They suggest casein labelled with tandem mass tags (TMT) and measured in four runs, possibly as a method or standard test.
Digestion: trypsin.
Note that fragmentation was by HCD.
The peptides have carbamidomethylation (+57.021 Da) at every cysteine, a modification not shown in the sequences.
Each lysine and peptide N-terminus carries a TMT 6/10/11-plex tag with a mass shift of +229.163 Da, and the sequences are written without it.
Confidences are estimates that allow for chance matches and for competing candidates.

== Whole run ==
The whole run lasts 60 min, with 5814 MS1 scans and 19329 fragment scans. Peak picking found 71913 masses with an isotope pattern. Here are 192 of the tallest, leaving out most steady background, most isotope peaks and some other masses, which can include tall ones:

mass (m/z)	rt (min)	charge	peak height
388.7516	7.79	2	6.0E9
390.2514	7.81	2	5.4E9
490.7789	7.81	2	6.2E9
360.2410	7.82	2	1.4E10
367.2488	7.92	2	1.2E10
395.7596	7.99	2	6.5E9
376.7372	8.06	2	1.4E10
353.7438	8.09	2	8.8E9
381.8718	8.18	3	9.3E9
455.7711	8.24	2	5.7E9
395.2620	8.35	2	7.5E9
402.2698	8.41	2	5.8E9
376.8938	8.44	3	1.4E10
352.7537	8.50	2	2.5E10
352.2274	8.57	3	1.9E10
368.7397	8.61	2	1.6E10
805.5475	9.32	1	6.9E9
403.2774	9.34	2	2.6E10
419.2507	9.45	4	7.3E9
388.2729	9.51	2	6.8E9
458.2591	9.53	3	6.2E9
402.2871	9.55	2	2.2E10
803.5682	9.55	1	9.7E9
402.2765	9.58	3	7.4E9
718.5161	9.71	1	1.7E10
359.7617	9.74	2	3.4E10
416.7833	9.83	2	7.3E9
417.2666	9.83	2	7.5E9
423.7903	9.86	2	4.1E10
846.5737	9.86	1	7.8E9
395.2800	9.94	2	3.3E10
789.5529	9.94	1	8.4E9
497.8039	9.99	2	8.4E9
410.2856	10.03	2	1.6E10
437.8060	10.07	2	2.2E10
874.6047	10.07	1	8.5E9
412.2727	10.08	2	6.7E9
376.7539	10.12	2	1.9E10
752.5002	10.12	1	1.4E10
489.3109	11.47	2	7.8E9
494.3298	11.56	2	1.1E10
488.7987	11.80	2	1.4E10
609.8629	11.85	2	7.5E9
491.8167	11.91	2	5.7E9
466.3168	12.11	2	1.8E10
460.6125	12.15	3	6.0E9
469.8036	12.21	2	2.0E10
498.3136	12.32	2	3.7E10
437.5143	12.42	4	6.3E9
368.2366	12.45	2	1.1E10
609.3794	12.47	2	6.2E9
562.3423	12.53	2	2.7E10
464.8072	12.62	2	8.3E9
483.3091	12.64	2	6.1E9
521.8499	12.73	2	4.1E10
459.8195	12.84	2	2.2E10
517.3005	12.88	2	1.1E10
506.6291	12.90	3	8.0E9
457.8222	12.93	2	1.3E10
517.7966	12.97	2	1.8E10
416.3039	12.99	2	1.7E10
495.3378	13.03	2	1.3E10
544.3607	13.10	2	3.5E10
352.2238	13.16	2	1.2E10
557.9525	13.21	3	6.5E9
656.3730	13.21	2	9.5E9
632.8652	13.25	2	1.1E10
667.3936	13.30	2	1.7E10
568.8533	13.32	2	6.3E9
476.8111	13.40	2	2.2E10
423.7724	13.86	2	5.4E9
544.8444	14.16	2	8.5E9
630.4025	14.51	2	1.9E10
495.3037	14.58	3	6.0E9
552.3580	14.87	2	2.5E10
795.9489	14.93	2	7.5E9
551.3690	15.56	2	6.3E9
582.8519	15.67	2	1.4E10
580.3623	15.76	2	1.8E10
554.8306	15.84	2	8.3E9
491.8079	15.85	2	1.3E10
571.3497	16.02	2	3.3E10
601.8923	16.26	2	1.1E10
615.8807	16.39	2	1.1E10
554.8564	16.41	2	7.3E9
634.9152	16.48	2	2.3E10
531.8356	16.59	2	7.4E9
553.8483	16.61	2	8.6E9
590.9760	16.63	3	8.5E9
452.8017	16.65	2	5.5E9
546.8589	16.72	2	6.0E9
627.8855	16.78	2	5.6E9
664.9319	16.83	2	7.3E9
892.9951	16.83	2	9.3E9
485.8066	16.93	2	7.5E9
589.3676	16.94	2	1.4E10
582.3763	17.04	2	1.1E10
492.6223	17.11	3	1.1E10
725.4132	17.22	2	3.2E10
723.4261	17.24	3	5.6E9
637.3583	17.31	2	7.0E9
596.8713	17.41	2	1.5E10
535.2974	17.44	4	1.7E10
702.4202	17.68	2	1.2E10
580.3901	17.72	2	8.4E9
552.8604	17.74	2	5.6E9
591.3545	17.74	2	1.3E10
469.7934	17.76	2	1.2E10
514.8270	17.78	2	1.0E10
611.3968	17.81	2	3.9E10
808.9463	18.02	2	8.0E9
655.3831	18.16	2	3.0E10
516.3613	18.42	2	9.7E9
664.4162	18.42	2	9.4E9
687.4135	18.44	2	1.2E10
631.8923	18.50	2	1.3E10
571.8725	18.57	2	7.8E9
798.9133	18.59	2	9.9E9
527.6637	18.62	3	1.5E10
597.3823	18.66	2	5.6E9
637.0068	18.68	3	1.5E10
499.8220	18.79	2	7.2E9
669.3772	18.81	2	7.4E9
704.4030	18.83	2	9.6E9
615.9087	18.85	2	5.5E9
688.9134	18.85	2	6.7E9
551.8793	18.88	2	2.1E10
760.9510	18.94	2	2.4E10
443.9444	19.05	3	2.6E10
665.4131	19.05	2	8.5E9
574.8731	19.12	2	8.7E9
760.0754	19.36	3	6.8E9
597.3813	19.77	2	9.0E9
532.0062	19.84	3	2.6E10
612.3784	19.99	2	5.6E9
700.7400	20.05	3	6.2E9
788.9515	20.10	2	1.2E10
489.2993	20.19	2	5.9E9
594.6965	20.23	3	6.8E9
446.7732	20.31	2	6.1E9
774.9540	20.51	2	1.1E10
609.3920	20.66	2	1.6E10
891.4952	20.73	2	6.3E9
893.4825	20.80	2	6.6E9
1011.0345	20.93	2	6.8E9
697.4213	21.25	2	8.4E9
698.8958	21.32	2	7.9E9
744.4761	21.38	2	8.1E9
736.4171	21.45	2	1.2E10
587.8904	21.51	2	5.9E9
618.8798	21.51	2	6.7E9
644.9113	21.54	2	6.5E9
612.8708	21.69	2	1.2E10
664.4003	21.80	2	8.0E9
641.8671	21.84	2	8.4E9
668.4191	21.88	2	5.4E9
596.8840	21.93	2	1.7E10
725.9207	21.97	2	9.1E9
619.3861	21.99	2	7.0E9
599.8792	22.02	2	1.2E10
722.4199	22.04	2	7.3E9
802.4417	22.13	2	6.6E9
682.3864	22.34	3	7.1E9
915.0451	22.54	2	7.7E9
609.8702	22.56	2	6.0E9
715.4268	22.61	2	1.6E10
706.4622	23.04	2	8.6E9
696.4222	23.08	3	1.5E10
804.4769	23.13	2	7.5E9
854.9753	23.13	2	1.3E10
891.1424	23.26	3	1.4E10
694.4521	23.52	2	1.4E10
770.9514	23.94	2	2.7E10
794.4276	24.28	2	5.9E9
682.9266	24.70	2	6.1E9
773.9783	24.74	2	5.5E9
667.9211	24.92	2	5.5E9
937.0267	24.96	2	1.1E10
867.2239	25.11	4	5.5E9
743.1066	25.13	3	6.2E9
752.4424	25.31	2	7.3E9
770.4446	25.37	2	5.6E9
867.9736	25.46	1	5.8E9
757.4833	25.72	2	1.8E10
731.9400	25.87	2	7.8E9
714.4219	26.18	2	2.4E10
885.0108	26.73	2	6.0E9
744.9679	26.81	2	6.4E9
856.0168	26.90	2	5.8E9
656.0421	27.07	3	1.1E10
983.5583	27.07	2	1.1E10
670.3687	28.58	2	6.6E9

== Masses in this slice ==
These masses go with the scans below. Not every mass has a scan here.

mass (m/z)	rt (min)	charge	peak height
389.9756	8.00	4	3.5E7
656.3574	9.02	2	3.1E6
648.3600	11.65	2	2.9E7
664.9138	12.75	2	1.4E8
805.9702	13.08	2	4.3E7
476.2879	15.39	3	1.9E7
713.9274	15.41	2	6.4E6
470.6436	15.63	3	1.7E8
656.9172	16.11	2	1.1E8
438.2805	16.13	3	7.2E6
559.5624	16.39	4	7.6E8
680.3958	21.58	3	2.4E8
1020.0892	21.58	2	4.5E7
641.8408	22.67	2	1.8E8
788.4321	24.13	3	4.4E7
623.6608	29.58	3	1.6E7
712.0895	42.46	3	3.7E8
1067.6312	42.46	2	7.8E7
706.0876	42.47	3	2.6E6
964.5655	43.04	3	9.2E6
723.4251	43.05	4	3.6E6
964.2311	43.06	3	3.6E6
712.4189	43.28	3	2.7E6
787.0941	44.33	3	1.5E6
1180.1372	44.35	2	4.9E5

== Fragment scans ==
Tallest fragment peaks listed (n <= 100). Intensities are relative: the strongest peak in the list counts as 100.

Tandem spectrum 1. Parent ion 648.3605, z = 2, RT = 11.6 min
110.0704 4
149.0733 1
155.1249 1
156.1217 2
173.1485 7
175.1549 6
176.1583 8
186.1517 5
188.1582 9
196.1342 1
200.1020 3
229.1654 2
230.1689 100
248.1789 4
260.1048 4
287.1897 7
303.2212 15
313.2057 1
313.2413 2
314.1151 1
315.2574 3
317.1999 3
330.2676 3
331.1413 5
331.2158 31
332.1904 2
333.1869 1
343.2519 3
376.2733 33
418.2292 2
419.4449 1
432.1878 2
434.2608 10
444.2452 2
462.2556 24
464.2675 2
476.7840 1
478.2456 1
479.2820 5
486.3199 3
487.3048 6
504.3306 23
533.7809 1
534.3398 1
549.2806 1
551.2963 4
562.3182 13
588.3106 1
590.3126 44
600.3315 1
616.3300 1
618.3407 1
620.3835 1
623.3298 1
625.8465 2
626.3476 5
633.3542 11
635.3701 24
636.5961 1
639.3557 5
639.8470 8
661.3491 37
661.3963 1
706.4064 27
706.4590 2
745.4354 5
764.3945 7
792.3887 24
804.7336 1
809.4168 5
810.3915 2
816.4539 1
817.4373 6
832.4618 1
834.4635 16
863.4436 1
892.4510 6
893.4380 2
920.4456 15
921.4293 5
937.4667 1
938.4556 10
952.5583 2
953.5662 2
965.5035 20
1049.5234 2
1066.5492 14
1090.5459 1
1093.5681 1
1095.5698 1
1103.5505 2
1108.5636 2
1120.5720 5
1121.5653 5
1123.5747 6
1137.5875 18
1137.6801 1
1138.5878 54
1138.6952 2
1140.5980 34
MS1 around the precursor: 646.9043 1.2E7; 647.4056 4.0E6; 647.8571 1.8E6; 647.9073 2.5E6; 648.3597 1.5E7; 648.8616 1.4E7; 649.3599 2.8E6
Peptide candidates: {"TMQAMQK": "99%"}
Annotated peaks: internal QA = 200.1020 | cleaved tag = 230.1689 | internal MQ = 260.1048 | a1 = 303.2212 | internal MQA = 331.1413 | b1 = 331.2158 | y1 = 376.2733 | a2 = 434.2608 | b2-H2O = 444.2452 | b2 = 462.2556 | y2-H2O = 486.3199 | y2-NH3 = 487.3048 | y2 = 504.3306 | a3 = 562.3182 | b3 = 590.3126 | y3-NH3 = 618.3407 | a4 = 633.3542 | y3 = 635.3701 | precursor-H2O^2 = 639.3557 | precursor-NH3^2 = 639.8470 | b4 = 661.3491 | y4 = 706.4064 | a5 = 764.3945 | b5 = 792.3887 | y5-NH3 = 817.4373 | y5 = 834.4635 | a6 = 892.4510 | b6 = 920.4456 | y6 = 965.5035

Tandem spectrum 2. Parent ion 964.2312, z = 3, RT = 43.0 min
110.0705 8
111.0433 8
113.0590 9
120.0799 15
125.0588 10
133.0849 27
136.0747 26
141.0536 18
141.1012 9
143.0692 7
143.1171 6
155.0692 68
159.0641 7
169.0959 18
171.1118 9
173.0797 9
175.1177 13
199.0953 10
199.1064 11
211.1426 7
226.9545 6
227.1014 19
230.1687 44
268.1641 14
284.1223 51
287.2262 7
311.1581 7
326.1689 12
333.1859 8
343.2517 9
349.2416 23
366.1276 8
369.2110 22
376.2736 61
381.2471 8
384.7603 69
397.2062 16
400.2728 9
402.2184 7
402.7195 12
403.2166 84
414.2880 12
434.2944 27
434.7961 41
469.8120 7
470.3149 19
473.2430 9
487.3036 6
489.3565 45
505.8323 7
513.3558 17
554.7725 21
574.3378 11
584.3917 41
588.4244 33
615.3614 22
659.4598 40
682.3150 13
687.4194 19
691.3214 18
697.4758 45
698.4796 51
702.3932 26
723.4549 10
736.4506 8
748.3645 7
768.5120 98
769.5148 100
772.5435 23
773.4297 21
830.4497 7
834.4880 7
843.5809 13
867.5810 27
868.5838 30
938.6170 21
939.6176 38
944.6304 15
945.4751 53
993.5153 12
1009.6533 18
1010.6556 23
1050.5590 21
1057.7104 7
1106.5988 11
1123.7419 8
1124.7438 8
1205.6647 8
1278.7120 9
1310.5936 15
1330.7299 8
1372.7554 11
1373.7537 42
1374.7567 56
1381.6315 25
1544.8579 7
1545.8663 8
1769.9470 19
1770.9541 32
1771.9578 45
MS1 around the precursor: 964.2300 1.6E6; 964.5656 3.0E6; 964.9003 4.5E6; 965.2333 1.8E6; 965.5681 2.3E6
Peptide candidates: {"IAVALAVAAIPEGLPAVITTCLALGTR": "90%"}
Annotated peaks: y1 = 175.1177 | cleaved tag = 230.1687 | y3 = 333.1859 | b1 = 343.2517 | b2 = 414.2880 | b3 = 513.3558 | b4 = 584.3917 | b5 = 697.4758 | b6 = 768.5120 | b7 = 867.5810 | b7 isotope = 868.5838 | b8 = 938.6170 | b9 = 1009.6533 | y13 = 1372.7554

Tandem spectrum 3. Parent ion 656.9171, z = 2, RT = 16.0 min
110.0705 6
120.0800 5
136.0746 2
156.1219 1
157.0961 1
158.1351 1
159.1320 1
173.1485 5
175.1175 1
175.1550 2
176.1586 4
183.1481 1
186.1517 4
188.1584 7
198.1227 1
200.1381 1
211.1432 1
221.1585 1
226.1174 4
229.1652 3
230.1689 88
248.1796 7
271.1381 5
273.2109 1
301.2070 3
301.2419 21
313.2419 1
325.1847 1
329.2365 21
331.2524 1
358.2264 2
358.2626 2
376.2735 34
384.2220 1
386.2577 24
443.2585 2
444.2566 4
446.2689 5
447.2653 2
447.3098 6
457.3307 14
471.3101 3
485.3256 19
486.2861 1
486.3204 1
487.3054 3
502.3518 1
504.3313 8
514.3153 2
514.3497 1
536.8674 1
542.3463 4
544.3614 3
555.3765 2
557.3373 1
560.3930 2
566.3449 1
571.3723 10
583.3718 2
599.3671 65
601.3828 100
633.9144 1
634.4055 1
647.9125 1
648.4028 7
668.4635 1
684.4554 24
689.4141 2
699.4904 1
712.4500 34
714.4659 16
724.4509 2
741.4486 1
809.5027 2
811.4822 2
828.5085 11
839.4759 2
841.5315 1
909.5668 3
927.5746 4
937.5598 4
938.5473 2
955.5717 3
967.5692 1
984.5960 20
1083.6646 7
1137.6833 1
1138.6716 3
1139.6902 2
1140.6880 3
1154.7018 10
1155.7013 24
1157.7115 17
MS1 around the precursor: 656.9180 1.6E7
Peptide candidates: {"AAGGLLPAGK": "95%"}
Annotated peaks: internal PAG = 226.1174 | cleaved tag = 230.1689 | a1 = 273.2109 | b1 = 301.2070 | y1-H2O = 358.2626 | y1 = 376.2735 | b4 = 486.2861 | y3-H2O = 486.3204 | y3-NH3 = 487.3054 | y3 = 504.3313 | a5 = 571.3723 | y4-H2O = 583.3718 | b5 = 599.3671 | y4 = 601.3828 | precursor-H2O^2 = 647.9125 | precursor-NH3^2 = 648.4028 | a6 = 684.4554 | b6 = 712.4500 | y5 = 714.4659 | b7 = 809.5027 | a9 = 909.5668 | b9 = 937.5598

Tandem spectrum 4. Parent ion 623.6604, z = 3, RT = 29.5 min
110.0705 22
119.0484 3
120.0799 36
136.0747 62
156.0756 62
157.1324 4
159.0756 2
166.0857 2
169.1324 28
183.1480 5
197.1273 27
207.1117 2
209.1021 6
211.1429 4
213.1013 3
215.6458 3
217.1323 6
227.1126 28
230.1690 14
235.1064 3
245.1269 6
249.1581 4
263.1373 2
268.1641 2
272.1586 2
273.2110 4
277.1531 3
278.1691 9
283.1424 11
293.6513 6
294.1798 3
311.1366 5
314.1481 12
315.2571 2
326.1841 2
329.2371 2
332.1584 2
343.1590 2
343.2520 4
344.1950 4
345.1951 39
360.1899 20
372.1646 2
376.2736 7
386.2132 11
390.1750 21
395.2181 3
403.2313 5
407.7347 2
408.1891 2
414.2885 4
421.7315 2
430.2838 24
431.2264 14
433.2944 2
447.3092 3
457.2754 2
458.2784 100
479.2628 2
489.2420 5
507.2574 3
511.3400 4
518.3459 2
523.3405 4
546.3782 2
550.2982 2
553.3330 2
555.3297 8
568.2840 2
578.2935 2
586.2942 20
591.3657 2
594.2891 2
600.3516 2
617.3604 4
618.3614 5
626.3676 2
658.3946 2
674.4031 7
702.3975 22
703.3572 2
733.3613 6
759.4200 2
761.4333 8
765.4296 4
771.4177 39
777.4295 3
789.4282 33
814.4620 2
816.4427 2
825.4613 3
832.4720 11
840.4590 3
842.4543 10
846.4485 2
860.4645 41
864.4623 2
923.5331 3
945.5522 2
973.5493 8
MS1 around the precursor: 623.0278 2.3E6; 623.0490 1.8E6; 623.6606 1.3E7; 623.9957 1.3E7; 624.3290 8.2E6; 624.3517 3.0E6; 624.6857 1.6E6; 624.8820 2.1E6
Peptide candidates: {"DIPFSAIYFPVYAH": "99%"}
Annotated peaks: imm H = 110.0705 | imm F = 120.0799 | imm Y = 136.0747 | y1 = 156.0756 | internal SA = 159.0756 | internal PV-CO = 169.1324 | internal IP-CO = 183.1480 | internal PV = 197.1273 | internal FS-CO = 207.1117 | y2-H2O = 209.1021 | internal IP = 211.1429 | y2 = 227.1126 | cleaved tag = 230.1690 | internal FS = 235.1064 | y4^2 = 245.1269 | internal IY-CO = 249.1581 | internal VY = 263.1373 | internal SAI = 272.1586 | internal IY = 277.1531 | internal YF-CO = 283.1424 | y5^2 = 293.6513 | internal YF = 311.1366 | internal PFS-H2O = 314.1481 | internal PFS = 332.1584 | internal FPV = 344.1950 | b1 = 345.1951 | internal PVY = 360.1899 | y3-H2O = 372.1646 | y3 = 390.1750 | internal YFP = 408.1891 | a2 = 430.2838 | internal PVYA = 431.2264 | b2 = 458.2784 | y4 = 489.2420 | internal YFPV = 507.2574 | b3 = 555.3297 | y5 = 586.2942 | a4 = 674.4031 | b4 = 702.3975 | y6 = 733.3613 | a5 = 761.4333 | b5-H2O = 771.4177 | b5 = 789.4282 | a6 = 832.4720 | b6-H2O = 842.4543 | b6 = 860.4645 | a7 = 945.5522 | b7 = 973.5493

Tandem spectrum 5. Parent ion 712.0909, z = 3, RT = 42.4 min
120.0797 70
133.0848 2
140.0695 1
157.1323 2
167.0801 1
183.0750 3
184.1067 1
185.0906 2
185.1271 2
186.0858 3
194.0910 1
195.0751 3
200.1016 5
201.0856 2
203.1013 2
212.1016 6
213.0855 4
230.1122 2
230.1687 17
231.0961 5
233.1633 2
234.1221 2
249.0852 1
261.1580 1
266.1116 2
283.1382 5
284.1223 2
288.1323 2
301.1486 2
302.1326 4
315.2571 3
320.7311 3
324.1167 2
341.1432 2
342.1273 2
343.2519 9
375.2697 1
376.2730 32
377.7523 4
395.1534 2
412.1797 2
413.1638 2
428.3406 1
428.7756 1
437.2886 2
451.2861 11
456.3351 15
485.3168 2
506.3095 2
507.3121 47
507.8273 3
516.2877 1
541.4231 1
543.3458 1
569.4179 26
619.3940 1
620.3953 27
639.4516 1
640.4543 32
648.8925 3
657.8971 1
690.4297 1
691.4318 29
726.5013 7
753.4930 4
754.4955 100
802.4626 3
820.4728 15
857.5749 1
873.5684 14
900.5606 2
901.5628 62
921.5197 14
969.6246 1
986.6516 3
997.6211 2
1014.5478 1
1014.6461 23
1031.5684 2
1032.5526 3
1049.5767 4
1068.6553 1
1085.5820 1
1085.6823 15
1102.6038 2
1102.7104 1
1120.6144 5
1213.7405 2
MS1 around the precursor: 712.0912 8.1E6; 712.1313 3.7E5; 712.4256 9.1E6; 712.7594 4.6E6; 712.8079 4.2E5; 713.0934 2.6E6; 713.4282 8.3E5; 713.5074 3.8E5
Peptide candidates: {"ILLANFLAQTEALMK": "99%"}
Annotated peaks: imm F = 120.0797 | internal LA-CO = 157.1323 | internal EA-H2O = 183.0750 | internal LA = 185.1271 | internal AN = 186.0858 | internal AQ = 200.1016 | internal EA = 201.0856 | internal TE-CO = 203.1013 | internal QT-H2O = 212.1016 | internal TE-H2O = 213.0855 | internal QT = 230.1122 | cleaved tag = 230.1687 | internal TE = 231.0961 | internal FL-CO = 233.1633 | internal FL = 261.1580 | internal AQT-H2O = 283.1382 | internal TEA-H2O = 284.1223 | internal AQT = 301.1486 | internal TEA = 302.1326 | a1 = 315.2571 | b1 = 343.2519 | y1 = 376.2730 | a2 = 428.3406 | b2 = 456.3351 | y2 = 507.3121 | y7-H2O^2 = 516.2877 | a3 = 541.4231 | b3 = 569.4179 | y3 = 620.3953 | b4 = 640.4543 | y4 = 691.4318 | a5 = 726.5013 | b5 = 754.4955 | y5-H2O = 802.4626 | y5 = 820.4728 | a6 = 873.5684 | b6 = 901.5628 | y6 = 921.5197 | a7 = 986.6516 | b7-NH3 = 997.6211 | b7 = 1014.6461 | y7-H2O = 1031.5684 | y7-NH3 = 1032.5526 | y7 = 1049.5767 | b8-NH3 = 1068.6553 | b8 = 1085.6823 | y8-H2O = 1102.6038 | y8 = 1120.6144 | b9 = 1213.7405

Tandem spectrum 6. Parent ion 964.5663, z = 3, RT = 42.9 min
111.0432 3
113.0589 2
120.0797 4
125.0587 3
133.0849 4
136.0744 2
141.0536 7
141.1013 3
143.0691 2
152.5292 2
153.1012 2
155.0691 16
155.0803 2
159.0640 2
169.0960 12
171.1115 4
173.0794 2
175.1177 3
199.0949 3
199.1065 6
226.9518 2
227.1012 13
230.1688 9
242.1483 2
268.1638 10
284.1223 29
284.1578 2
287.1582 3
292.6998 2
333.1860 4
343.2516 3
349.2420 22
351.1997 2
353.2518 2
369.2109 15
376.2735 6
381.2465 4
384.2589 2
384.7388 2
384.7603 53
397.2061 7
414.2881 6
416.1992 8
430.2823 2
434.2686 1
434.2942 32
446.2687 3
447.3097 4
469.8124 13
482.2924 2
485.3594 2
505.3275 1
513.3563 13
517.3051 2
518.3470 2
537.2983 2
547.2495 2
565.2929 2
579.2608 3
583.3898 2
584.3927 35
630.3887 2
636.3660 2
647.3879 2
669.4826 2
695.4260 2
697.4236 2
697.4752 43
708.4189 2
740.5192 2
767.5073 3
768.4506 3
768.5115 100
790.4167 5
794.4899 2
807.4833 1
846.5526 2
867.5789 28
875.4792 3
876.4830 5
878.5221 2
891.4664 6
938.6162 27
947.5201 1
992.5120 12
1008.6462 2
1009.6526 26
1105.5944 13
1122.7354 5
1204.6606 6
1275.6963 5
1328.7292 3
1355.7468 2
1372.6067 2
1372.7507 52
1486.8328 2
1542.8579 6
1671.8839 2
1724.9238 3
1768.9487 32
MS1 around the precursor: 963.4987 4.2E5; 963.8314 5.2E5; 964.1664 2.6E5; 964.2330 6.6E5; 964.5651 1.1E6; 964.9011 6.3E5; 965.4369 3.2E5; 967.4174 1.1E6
Peptide candidates: {"IAVALAVAAIPEGLPAVITTCLALGTR via the M+1 peak": "99%"}
Annotated peaks: internal PA-CO = 141.1013 | internal PA = 169.0960 | internal AV = 171.1115 | y1 = 175.1177 | internal PE-CO = 199.1065 | internal PE = 227.1012 | cleaved tag = 230.1688 | internal AVA = 242.1483 | internal GLP = 268.1638 | internal PEG = 284.1223 | y3 = 333.1860 | b1 = 343.2516 | internal LPAV = 381.2465 | internal IPEG = 397.2061 | b2 = 414.2881 | y4 = 446.2687 | internal PAVIT = 482.2924 | a3 = 485.3594 | b3 = 513.3563 | y5 = 517.3051 | internal PEGLPA = 565.2929 | b4 = 584.3927 | y6 = 630.3887 | a5 = 669.4826 | b5 = 697.4752 | a6 = 740.5192 | b6 = 768.5115 | y7 = 790.4167 | b7 = 867.5789 | y8 = 891.4664 | b8 = 938.6162 | y9 = 992.5120 | b9 = 1009.6526 | y10 = 1105.5944 | b10 = 1122.7354 | y11 = 1204.6606 | y12 = 1275.6963 | y13 = 1372.7507 | y15 = 1542.8579 | y16 = 1671.8839 | y17 = 1768.9487

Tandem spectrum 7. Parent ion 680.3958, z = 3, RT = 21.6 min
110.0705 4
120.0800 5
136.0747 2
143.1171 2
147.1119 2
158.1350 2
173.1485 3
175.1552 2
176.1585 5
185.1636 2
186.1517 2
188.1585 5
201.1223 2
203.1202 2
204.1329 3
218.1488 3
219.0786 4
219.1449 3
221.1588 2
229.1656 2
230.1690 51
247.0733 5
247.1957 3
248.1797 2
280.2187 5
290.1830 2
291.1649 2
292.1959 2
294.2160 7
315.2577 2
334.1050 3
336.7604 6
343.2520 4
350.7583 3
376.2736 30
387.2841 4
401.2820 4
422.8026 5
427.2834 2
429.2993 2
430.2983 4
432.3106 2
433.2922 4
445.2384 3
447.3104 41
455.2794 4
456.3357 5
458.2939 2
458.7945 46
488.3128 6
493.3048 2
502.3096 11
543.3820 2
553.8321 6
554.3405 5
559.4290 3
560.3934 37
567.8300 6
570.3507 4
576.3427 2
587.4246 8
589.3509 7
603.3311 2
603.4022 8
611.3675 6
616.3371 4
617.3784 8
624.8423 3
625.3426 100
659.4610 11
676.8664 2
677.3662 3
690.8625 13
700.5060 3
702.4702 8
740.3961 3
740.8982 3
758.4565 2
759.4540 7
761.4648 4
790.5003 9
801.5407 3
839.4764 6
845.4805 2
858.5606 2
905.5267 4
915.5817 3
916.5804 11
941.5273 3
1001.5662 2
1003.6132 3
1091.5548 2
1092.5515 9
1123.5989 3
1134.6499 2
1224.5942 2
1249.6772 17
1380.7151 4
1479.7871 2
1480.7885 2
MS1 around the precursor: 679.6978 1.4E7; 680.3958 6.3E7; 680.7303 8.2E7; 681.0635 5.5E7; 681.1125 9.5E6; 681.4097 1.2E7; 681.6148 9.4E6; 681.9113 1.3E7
Peptide candidates: {"KLTDSMDMVLAK": "99%"}
Annotated peaks: internal SM = 219.0786 | cleaved tag = 230.1690 | internal MD = 247.0733 | b1^2 = 294.2160 | internal DSM = 334.1050 | b2^2 = 350.7583 | y1 = 376.2736 | b3^2 = 401.2820 | y2-H2O = 429.2993 | y2 = 447.3104 | b4^2 = 458.7945 | b5-H2O^2 = 493.3048 | b5^2 = 502.3096 | a1 = 559.4290 | y3 = 560.3934 | b6^2 = 567.8300 | b1 = 587.4246 | b7-H2O^2 = 616.3371 | b7^2 = 625.3426 | y4 = 659.4610 | b8^2 = 690.8625 | b2 = 700.5060 | b9^2 = 740.3961 | b9^2 isotope = 740.8982 | y5 = 790.5003 | y6 = 905.5267 | b4 = 916.5804 | b5 = 1003.6132 | y8 = 1123.5989 | b6 = 1134.6499 | b7 = 1249.6772 | b8 = 1380.7151 | b9 = 1479.7871 | b9 isotope = 1480.7885

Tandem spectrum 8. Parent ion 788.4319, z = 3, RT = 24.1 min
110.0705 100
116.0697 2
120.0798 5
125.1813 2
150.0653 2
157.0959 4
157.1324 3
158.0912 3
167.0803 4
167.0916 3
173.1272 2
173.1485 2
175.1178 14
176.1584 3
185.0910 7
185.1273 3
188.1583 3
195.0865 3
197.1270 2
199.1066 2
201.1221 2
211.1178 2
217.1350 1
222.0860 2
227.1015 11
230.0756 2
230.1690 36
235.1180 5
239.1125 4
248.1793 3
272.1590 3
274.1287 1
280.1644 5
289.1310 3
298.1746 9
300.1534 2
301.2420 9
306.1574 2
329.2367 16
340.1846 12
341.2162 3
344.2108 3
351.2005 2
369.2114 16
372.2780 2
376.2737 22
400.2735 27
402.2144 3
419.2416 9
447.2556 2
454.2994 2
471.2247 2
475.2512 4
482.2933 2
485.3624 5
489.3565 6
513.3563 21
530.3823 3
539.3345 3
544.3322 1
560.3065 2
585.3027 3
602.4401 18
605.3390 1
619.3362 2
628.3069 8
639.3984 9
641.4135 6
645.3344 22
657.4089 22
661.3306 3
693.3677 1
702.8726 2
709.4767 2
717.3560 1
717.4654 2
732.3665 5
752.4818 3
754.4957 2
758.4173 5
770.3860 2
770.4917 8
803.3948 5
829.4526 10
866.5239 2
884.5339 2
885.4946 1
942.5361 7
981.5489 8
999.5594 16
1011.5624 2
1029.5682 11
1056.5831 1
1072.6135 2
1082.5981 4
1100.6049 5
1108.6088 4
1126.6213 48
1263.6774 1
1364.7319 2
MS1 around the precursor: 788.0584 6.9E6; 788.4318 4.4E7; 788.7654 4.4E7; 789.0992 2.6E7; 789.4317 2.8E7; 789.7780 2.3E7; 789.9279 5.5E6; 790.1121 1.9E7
Peptide candidates: not identified

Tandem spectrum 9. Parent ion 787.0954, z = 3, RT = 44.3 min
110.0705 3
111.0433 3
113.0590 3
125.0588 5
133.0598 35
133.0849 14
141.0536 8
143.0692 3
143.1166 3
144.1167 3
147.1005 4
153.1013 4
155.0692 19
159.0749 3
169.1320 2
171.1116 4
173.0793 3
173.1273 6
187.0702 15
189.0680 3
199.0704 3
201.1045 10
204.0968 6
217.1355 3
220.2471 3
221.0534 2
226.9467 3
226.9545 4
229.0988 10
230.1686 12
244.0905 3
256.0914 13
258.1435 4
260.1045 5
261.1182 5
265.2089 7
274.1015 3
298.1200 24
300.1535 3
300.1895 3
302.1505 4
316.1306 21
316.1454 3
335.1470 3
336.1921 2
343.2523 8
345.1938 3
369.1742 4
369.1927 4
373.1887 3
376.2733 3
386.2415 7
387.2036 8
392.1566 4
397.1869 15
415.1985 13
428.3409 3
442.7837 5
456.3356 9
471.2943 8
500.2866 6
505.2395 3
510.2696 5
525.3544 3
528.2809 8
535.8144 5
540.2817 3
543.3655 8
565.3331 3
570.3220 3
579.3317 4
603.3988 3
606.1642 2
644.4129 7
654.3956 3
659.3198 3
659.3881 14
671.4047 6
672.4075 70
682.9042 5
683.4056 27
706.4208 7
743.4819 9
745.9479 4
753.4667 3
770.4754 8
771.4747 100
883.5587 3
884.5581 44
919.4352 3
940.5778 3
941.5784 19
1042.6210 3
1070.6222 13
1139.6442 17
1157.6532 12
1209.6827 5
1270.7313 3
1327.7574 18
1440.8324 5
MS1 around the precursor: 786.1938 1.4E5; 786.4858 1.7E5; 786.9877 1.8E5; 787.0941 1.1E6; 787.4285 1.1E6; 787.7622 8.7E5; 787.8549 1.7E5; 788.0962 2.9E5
Peptide candidates: {"LISEVIGESLGIPMSVLMGAN": "99%"}
Annotated peaks: y1 = 133.0598 | internal IG-CO = 143.1166 | internal IG = 171.1116 | y2-NH3 = 187.0702 | internal MG = 189.0680 | internal PM-CO = 201.1045 | y2 = 204.0968 | internal PM = 229.0988 | cleaved tag = 230.1686 | y3-NH3 = 244.0905 | internal GES-H2O = 256.0914 | internal SLG = 258.1435 | internal MGA = 260.1045 | y3 = 261.1182 | internal GES = 274.1015 | internal PMS-H2O = 298.1200 | internal IGE = 300.1535 | internal SVL = 300.1895 | internal LMG = 302.1505 | internal PMS = 316.1306 | internal SEV = 316.1454 | b1 = 343.2523 | internal LMGA = 373.1887 | y4 = 392.1566 | internal PMSV = 415.1985 | a2 = 428.3409 | b2 = 456.3356 | y5 = 505.2395 | b3-H2O = 525.3544 | internal PMSVL = 528.2809 | b3 = 543.3655 | a4 = 644.4129 | b4-H2O = 654.3956 | internal PMSVLM = 659.3198 | b4 = 672.4075 | a5 = 743.4819 | b5-H2O = 753.4667 | b5 = 771.4747 | b6 = 884.5581 | y9 = 919.4352 | b7 = 941.5784 | a8 = 1042.6210 | b8 = 1070.6222 | b9-H2O = 1139.6442 | b9 = 1157.6532 | b10 = 1270.7313 | b11 = 1327.7574 | b12 = 1440.8324

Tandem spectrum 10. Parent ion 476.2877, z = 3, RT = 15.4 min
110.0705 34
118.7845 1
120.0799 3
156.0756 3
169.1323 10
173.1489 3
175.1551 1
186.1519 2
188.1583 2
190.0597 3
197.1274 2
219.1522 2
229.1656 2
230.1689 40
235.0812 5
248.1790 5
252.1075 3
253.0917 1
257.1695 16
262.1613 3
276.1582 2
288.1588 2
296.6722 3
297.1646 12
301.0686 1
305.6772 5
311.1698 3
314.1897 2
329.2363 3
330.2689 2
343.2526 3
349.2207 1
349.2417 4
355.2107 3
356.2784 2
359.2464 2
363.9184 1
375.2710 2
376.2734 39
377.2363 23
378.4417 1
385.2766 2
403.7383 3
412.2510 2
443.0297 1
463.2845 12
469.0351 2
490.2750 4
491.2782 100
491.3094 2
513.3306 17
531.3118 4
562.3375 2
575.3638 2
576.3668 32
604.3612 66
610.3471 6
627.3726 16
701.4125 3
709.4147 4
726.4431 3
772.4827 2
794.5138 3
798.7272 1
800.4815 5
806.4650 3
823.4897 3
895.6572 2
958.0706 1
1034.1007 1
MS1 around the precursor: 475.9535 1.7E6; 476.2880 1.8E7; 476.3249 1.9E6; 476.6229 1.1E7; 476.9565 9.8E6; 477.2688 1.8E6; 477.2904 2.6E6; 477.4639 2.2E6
Peptide candidates: {"FNIPVNHK": "99%"}
Annotated peaks: imm H = 110.0705 | imm F = 120.0799 | internal PV-CO = 169.1323 | internal PV = 197.1274 | cleaved tag = 230.1689 | internal NH = 252.1075 | y2^2 = 257.1695 | y3-NH3^2 = 305.6772 | internal PVN = 311.1698 | y3^2 = 314.1897 | a1 = 349.2417 | y4-NH3^2 = 355.2107 | y1-NH3 = 359.2464 | y1 = 376.2734 | b1 = 377.2363 | y5-NH3^2 = 403.7383 | y5^2 = 412.2510 | a2 = 463.2845 | b2 = 491.2782 | y2 = 513.3306 | a3 = 576.3668 | b3 = 604.3612 | y3-NH3 = 610.3471 | y3 = 627.3726 | b4 = 701.4125 | y4-NH3 = 709.4147 | y4 = 726.4431 | a5 = 772.4827 | b5 = 800.4815 | y5-NH3 = 806.4650 | y5 = 823.4897

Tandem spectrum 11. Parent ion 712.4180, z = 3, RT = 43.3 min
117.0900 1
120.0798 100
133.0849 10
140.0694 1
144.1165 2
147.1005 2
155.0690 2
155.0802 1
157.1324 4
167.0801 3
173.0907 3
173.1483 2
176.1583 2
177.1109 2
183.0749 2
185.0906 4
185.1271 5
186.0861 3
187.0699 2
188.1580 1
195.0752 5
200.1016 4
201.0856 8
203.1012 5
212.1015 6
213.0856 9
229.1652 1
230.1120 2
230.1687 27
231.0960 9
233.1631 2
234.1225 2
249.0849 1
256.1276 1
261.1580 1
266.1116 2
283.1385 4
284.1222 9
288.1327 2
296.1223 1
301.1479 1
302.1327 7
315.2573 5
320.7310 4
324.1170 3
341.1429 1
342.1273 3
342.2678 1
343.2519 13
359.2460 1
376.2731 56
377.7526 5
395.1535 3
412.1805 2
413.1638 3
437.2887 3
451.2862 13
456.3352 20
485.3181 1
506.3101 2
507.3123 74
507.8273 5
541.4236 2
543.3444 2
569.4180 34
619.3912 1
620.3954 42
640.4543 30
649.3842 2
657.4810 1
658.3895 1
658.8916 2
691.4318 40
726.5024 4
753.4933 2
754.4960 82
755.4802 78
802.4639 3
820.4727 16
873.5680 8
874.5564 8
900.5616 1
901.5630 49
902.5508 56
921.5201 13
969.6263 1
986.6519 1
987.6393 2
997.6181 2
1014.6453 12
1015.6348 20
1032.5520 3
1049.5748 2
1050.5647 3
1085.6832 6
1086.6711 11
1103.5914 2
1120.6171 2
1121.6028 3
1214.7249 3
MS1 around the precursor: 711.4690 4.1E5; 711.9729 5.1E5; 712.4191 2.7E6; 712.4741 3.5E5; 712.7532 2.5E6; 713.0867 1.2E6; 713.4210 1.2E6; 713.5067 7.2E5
Relative to scan 5, the neutral mass is about 0.98 Da heavier. The peaks in common include that scan's b7, b8, y1, y2, y3, y4, y5 and y6. Moved by the same mass: that scan's b9 to 1214.7249, y7 to 1050.5647, y8 to 1121.6028.
Peptide candidates: {"ILLANFLAQ(+0.98)TEALMK": "99%"}
Annotated peaks: imm F = 120.0798 | internal LA-CO = 157.1324 | internal AQ(+0.98)-CO = 173.0907 | internal LA = 185.1271 | internal AN = 186.0861 | internal AQ(+0.98) = 201.0856 | internal Q(+0.98)T-CO = 203.1012 | internal Q(+0.98)T-H2O = 213.0856 | cleaved tag = 230.1687 | internal Q(+0.98)T = 231.0960 | internal FL-CO = 233.1631 | internal FL = 261.1580 | internal AQ(+0.98)T-H2O = 284.1222 | internal AQ(+0.98)T = 302.1327 | a1 = 315.2573 | b1 = 343.2519 | y1-NH3 = 359.2460 | y1 = 376.2731 | b2 = 456.3352 | y2 = 507.3123 | a3 = 541.4236 | b3 = 569.4180 | y3 = 620.3954 | b4 = 640.4543 | y4 = 691.4318 | a5 = 726.5024 | b5 = 754.4960 | y5-H2O = 802.4639 | y5 = 820.4727 | a6 = 873.5680 | b6 = 901.5630 | y6 = 921.5201 | a7 = 986.6519 | b7-NH3 = 997.6181 | b7 = 1014.6453 | y7-H2O = 1032.5520 | y7 = 1050.5647 | b8 = 1085.6832 | y8-H2O = 1103.5914 | y8 = 1121.6028 | b9 = 1214.7249

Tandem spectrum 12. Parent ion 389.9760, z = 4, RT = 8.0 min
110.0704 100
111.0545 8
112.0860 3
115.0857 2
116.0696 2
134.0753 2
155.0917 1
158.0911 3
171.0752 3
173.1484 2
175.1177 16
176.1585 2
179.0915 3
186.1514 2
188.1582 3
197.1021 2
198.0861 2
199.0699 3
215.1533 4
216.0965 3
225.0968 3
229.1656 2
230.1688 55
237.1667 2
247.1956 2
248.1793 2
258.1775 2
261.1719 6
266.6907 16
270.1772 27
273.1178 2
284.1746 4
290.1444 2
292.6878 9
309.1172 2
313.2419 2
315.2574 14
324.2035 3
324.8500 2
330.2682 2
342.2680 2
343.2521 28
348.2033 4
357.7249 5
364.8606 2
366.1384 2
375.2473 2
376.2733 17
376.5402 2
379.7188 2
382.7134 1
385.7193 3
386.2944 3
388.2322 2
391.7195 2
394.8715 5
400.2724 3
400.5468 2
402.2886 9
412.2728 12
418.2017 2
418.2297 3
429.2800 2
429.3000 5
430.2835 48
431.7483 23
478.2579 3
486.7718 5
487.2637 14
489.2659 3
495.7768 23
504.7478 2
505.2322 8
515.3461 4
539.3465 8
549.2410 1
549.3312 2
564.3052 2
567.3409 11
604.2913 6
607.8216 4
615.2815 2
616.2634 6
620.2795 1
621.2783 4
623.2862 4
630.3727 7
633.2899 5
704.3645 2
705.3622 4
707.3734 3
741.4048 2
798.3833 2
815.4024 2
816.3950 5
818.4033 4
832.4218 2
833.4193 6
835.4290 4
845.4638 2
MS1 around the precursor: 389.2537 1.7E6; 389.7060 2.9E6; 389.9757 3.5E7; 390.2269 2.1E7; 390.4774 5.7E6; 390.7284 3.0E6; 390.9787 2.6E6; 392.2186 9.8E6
Peptide candidates: {"ISHQSQDRK": "99%"}
Annotated peaks: imm H = 110.0704 | imm R-NH3 = 112.0860 | internal SH-CO = 197.1021 | internal QS-H2O = 198.0861 | internal QS = 216.0965 | internal SH = 225.0968 | cleaved tag = 230.1688 | y2-NH3^2 = 258.1775 | y2^2 = 266.6907 | b3^2 = 284.1746 | a1 = 315.2574 | y3^2 = 324.2035 | b1 = 343.2521 | b4^2 = 348.2033 | y1 = 376.2733 | y7^3 = 376.5402 | y4-NH3^2 = 379.7188 | b5-H2O^2 = 382.7134 | precursor-NH3^4 = 385.7193 | y4^2 = 388.2322 | b5^2 = 391.7195 | a2 = 402.2886 | b2-H2O = 412.2728 | b2 = 430.2835 | y5^2 = 431.7483 | y6-H2O^2 = 486.7718 | y6-NH3^2 = 487.2637 | y6^2 = 495.7768 | b7-NH3^2 = 504.7478 | y2-NH3 = 515.3461 | a3 = 539.3465 | b3-H2O = 549.3312 | y7^2 = 564.3052 | b3 = 567.3409 | y8^2 = 607.8216 | y3-NH3 = 630.3727 | y5-NH3 = 845.4638

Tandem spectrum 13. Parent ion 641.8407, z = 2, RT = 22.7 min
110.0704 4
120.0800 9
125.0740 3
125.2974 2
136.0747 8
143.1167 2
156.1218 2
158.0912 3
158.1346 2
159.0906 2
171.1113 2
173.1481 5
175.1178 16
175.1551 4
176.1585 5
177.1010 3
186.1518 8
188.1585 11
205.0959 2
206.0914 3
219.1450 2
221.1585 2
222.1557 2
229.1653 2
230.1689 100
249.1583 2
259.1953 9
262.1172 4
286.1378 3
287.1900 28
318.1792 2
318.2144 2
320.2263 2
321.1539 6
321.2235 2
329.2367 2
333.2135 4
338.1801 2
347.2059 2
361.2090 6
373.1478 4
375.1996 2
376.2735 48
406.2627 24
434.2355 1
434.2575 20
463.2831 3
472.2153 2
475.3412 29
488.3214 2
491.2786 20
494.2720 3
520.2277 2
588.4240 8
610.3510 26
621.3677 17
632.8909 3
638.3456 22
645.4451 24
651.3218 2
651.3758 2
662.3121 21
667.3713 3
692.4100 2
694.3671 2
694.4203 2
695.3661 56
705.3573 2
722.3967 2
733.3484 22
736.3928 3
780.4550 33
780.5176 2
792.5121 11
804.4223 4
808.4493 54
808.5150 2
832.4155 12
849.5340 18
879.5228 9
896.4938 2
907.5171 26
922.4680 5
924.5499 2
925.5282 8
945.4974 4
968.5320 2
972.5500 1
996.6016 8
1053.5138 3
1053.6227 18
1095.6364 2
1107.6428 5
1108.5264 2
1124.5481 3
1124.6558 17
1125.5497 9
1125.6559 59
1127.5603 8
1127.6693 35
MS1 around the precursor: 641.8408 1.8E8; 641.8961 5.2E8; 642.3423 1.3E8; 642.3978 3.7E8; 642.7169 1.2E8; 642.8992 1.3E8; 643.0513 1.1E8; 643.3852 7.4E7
Peptide candidates: {"MWDAVLYR": "90%"}
Annotated peaks: imm Y = 136.0747 | y1-NH3 = 158.0912 | imm W = 159.0906 | y1 = 175.1178 | cleaved tag = 230.1689 | y2-NH3 = 321.1539 | a1 = 333.2135 | y2 = 338.1801 | b1 = 361.2090 | y3-NH3 = 434.2355 | y5 = 621.3677 | b3 = 662.3121 | a4 = 705.3573 | b4 = 733.3484 | y6 = 736.3928 | a5 = 804.4223 | b5 = 832.4155 | y7 = 922.4680 | b6 = 945.4974
Looks chimeric with: GFGFGLVK, charge 2, m/z 641.90; its peaks: y1 = 376.2735 | b2 = 434.2575 | y2 = 475.3412 | b3 = 491.2786 | y3 = 588.4240 | b4 = 638.3456 | y4 = 645.4451 | b5 = 695.3661 | y5 = 792.5121 | b6 = 808.4493 | y6 = 849.5340 | b7 = 907.5171 | y7 = 996.6016

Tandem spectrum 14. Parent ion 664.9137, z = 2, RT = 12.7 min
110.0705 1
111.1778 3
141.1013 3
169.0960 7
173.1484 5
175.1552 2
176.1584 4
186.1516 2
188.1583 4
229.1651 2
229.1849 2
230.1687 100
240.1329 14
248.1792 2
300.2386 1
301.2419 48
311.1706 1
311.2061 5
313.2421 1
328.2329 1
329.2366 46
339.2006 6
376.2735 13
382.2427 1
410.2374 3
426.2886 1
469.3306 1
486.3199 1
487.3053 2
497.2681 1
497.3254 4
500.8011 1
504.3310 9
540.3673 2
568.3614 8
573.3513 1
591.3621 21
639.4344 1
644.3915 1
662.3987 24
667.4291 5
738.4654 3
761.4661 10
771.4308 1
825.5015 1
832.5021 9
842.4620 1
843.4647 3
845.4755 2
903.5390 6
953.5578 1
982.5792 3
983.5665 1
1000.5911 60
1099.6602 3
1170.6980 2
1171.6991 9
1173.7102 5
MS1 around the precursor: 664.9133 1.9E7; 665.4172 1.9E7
Peptide candidates: {"VPAAVASQK": "99%"}
Annotated peaks: internal PA-CO = 141.1013 | internal PA = 169.0960 | cleaved tag = 230.1687 | internal PAA = 240.1329 | a1 = 301.2419 | b1 = 329.2366 | internal PAAV = 339.2006 | y1 = 376.2735 | internal PAAVA = 410.2374 | b2 = 426.2886 | a3 = 469.3306 | y2-H2O = 486.3199 | y2-NH3 = 487.3053 | internal PAAVAS = 497.2681 | b3 = 497.3254 | y8^2 = 500.8011 | y2 = 504.3310 | a4 = 540.3673 | b4 = 568.3614 | y3-H2O = 573.3513 | y3 = 591.3621 | a5 = 639.4344 | y4-H2O = 644.3915 | y4 = 662.3987 | b5 = 667.4291 | b6 = 738.4654 | y5 = 761.4661 | b7 = 825.5015 | y6 = 832.5021 | y7 = 903.5390 | b8 = 953.5578 | y8-H2O = 982.5792 | y8-NH3 = 983.5665 | y8 = 1000.5911

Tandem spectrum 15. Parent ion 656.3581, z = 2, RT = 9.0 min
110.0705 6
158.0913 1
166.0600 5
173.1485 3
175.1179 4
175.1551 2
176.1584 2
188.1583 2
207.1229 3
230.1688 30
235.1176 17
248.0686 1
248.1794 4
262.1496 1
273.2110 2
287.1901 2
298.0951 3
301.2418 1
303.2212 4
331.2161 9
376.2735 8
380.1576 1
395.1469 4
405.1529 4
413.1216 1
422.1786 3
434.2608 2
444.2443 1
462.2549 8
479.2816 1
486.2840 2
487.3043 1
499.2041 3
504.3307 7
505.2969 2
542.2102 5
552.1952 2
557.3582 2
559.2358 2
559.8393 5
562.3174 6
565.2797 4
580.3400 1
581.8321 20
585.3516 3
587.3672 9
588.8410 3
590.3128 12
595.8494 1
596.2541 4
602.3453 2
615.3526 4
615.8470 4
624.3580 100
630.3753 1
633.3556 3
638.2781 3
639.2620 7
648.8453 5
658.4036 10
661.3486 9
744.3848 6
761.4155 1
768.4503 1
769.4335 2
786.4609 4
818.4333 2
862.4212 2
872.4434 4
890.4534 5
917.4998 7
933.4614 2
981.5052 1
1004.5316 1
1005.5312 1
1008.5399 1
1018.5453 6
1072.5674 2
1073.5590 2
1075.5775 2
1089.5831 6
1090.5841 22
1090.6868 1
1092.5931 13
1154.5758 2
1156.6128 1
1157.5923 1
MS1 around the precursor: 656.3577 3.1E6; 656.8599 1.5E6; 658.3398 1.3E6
Against scan 1, the neutral mass is about 16.00 Da heavier. Shared peaks include scan 1's b1, b2, b3, b4, y1 and y2. Shifted by that mass: scan 1's y6 to 981.5052.
Peptide candidates: {"TMQAM(+15.99)QK": "90%"}
Annotated peaks: cleaved tag = 230.1688 | a1 = 303.2212 | b1 = 331.2161 | y1 = 376.2735 | a2 = 434.2608 | b2-H2O = 444.2443 | b2 = 462.2549 | y2-NH3 = 487.3043 | y2 = 504.3307 | a3 = 562.3174 | y3-CH4SO = 587.3672 | b3 = 590.3128 | precursor-CH4SO^2 = 624.3580 | y3-H2O = 633.3556 | y4-CH4SO = 658.4036 | b4 = 661.3486 | b5-CH4SO = 744.3848 | y5-CH4SO = 786.4609 | b6-CH4SO = 872.4434 | y6-CH4SO = 917.4998 | y6 = 981.5052

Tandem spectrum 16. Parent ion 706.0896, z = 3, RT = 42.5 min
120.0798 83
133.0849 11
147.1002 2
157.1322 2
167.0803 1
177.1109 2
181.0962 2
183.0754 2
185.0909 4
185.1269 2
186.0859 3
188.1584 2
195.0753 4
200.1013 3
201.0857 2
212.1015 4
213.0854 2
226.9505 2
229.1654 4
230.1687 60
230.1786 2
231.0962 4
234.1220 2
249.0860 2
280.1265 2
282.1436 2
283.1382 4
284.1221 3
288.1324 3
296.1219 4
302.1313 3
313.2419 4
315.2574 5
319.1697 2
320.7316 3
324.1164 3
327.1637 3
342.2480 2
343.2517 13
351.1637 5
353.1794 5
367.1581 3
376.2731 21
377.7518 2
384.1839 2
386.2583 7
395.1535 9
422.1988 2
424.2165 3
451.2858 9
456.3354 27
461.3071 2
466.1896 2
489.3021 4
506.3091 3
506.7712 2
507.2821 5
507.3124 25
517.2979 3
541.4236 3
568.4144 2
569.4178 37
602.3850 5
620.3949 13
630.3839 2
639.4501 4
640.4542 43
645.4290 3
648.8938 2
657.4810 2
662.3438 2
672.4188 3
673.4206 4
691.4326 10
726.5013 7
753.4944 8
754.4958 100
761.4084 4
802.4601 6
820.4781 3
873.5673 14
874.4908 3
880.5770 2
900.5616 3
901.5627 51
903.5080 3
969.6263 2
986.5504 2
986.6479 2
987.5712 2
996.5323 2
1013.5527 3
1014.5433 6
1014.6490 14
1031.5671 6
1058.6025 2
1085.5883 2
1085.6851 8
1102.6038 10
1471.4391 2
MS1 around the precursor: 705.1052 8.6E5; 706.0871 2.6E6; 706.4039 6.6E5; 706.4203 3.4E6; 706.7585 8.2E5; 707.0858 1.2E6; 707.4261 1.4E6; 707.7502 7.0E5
Compared with scan 5, the neutral mass is about 18.00 Da lighter. The peaks in common include scan 5's b6, b7, b8, y1, y2, y3, y4 and y5. Shifted by that mass: scan 5's y6 to 903.5080, y7 to 1031.5671, y8 to 1102.6038.
Peptide candidates: {"ILLANFLAQT(-18.01)EALMK": "85%"}
Annotated peaks: imm F = 120.0798 | internal LA-CO = 157.1322 | internal EA-H2O = 183.0754 | internal T(-18.01)E-CO = 185.0909 | internal LA = 185.1269 | internal AN = 186.0859 | internal T(-18.01)E-H2O = 195.0753 | internal AQ = 200.1013 | internal EA = 201.0857 | internal QT(-18.01) = 212.1015 | internal T(-18.01)E = 213.0854 | cleaved tag = 230.1687 | internal AQT(-18.01) = 283.1382 | internal T(-18.01)EA = 284.1221 | a1 = 315.2574 | b1 = 343.2517 | y1 = 376.2731 | b2 = 456.3354 | y2-H2O = 489.3021 | y7-H2O^2 = 507.2821 | y2 = 507.3124 | a3 = 541.4236 | b3 = 569.4178 | y3-H2O = 602.3850 | y3 = 620.3949 | b4 = 640.4542 | y4-H2O = 673.4206 | y4 = 691.4326 | a5 = 726.5013 | b5 = 754.4958 | y5-H2O = 802.4601 | y5 = 820.4781 | a6 = 873.5673 | b6 = 901.5627 | y6 = 903.5080 | a7 = 986.6479 | y7-H2O = 1013.5527 | y7-NH3 = 1014.5433 | b7 = 1014.6490 | y7 = 1031.5671 | b8 = 1085.6851 | y8 = 1102.6038

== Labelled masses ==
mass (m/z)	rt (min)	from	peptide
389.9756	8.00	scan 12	ISHQSQDRK
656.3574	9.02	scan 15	TMQAM(+15.99)QK
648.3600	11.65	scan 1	TMQAMQK
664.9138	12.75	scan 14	VPAAVASQK
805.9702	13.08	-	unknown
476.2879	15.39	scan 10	FNIPVNHK
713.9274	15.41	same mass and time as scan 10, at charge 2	FNIPVNHK
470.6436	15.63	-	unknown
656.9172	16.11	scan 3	AAGGLLPAGK
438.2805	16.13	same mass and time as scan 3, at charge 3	AAGGLLPAGK
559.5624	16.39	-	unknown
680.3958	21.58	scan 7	KLTDSMDMVLAK
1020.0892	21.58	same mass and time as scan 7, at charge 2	KLTDSMDMVLAK
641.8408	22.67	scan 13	MWDAVLYR
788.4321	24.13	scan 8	unknown
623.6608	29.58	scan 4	DIPFSAIYFPVYAH
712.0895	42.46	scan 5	ILLANFLAQTEALMK
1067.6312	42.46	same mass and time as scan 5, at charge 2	ILLANFLAQTEALMK
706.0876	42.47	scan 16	ILLANFLAQT(-18.01)EALMK
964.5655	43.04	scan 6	IAVALAVAAIPEGLPAVITTCLALGTR via the M+1 peak
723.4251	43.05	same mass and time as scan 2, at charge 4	IAVALAVAAIPEGLPAVITTCLALGTR
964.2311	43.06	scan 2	IAVALAVAAIPEGLPAVITTCLALGTR
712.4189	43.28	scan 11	ILLANFLAQ(+0.98)TEALMK
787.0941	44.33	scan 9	LISEVIGESLGIPMSVLMGAN
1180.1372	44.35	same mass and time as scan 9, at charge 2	LISEVIGESLGIPMSVLMGAN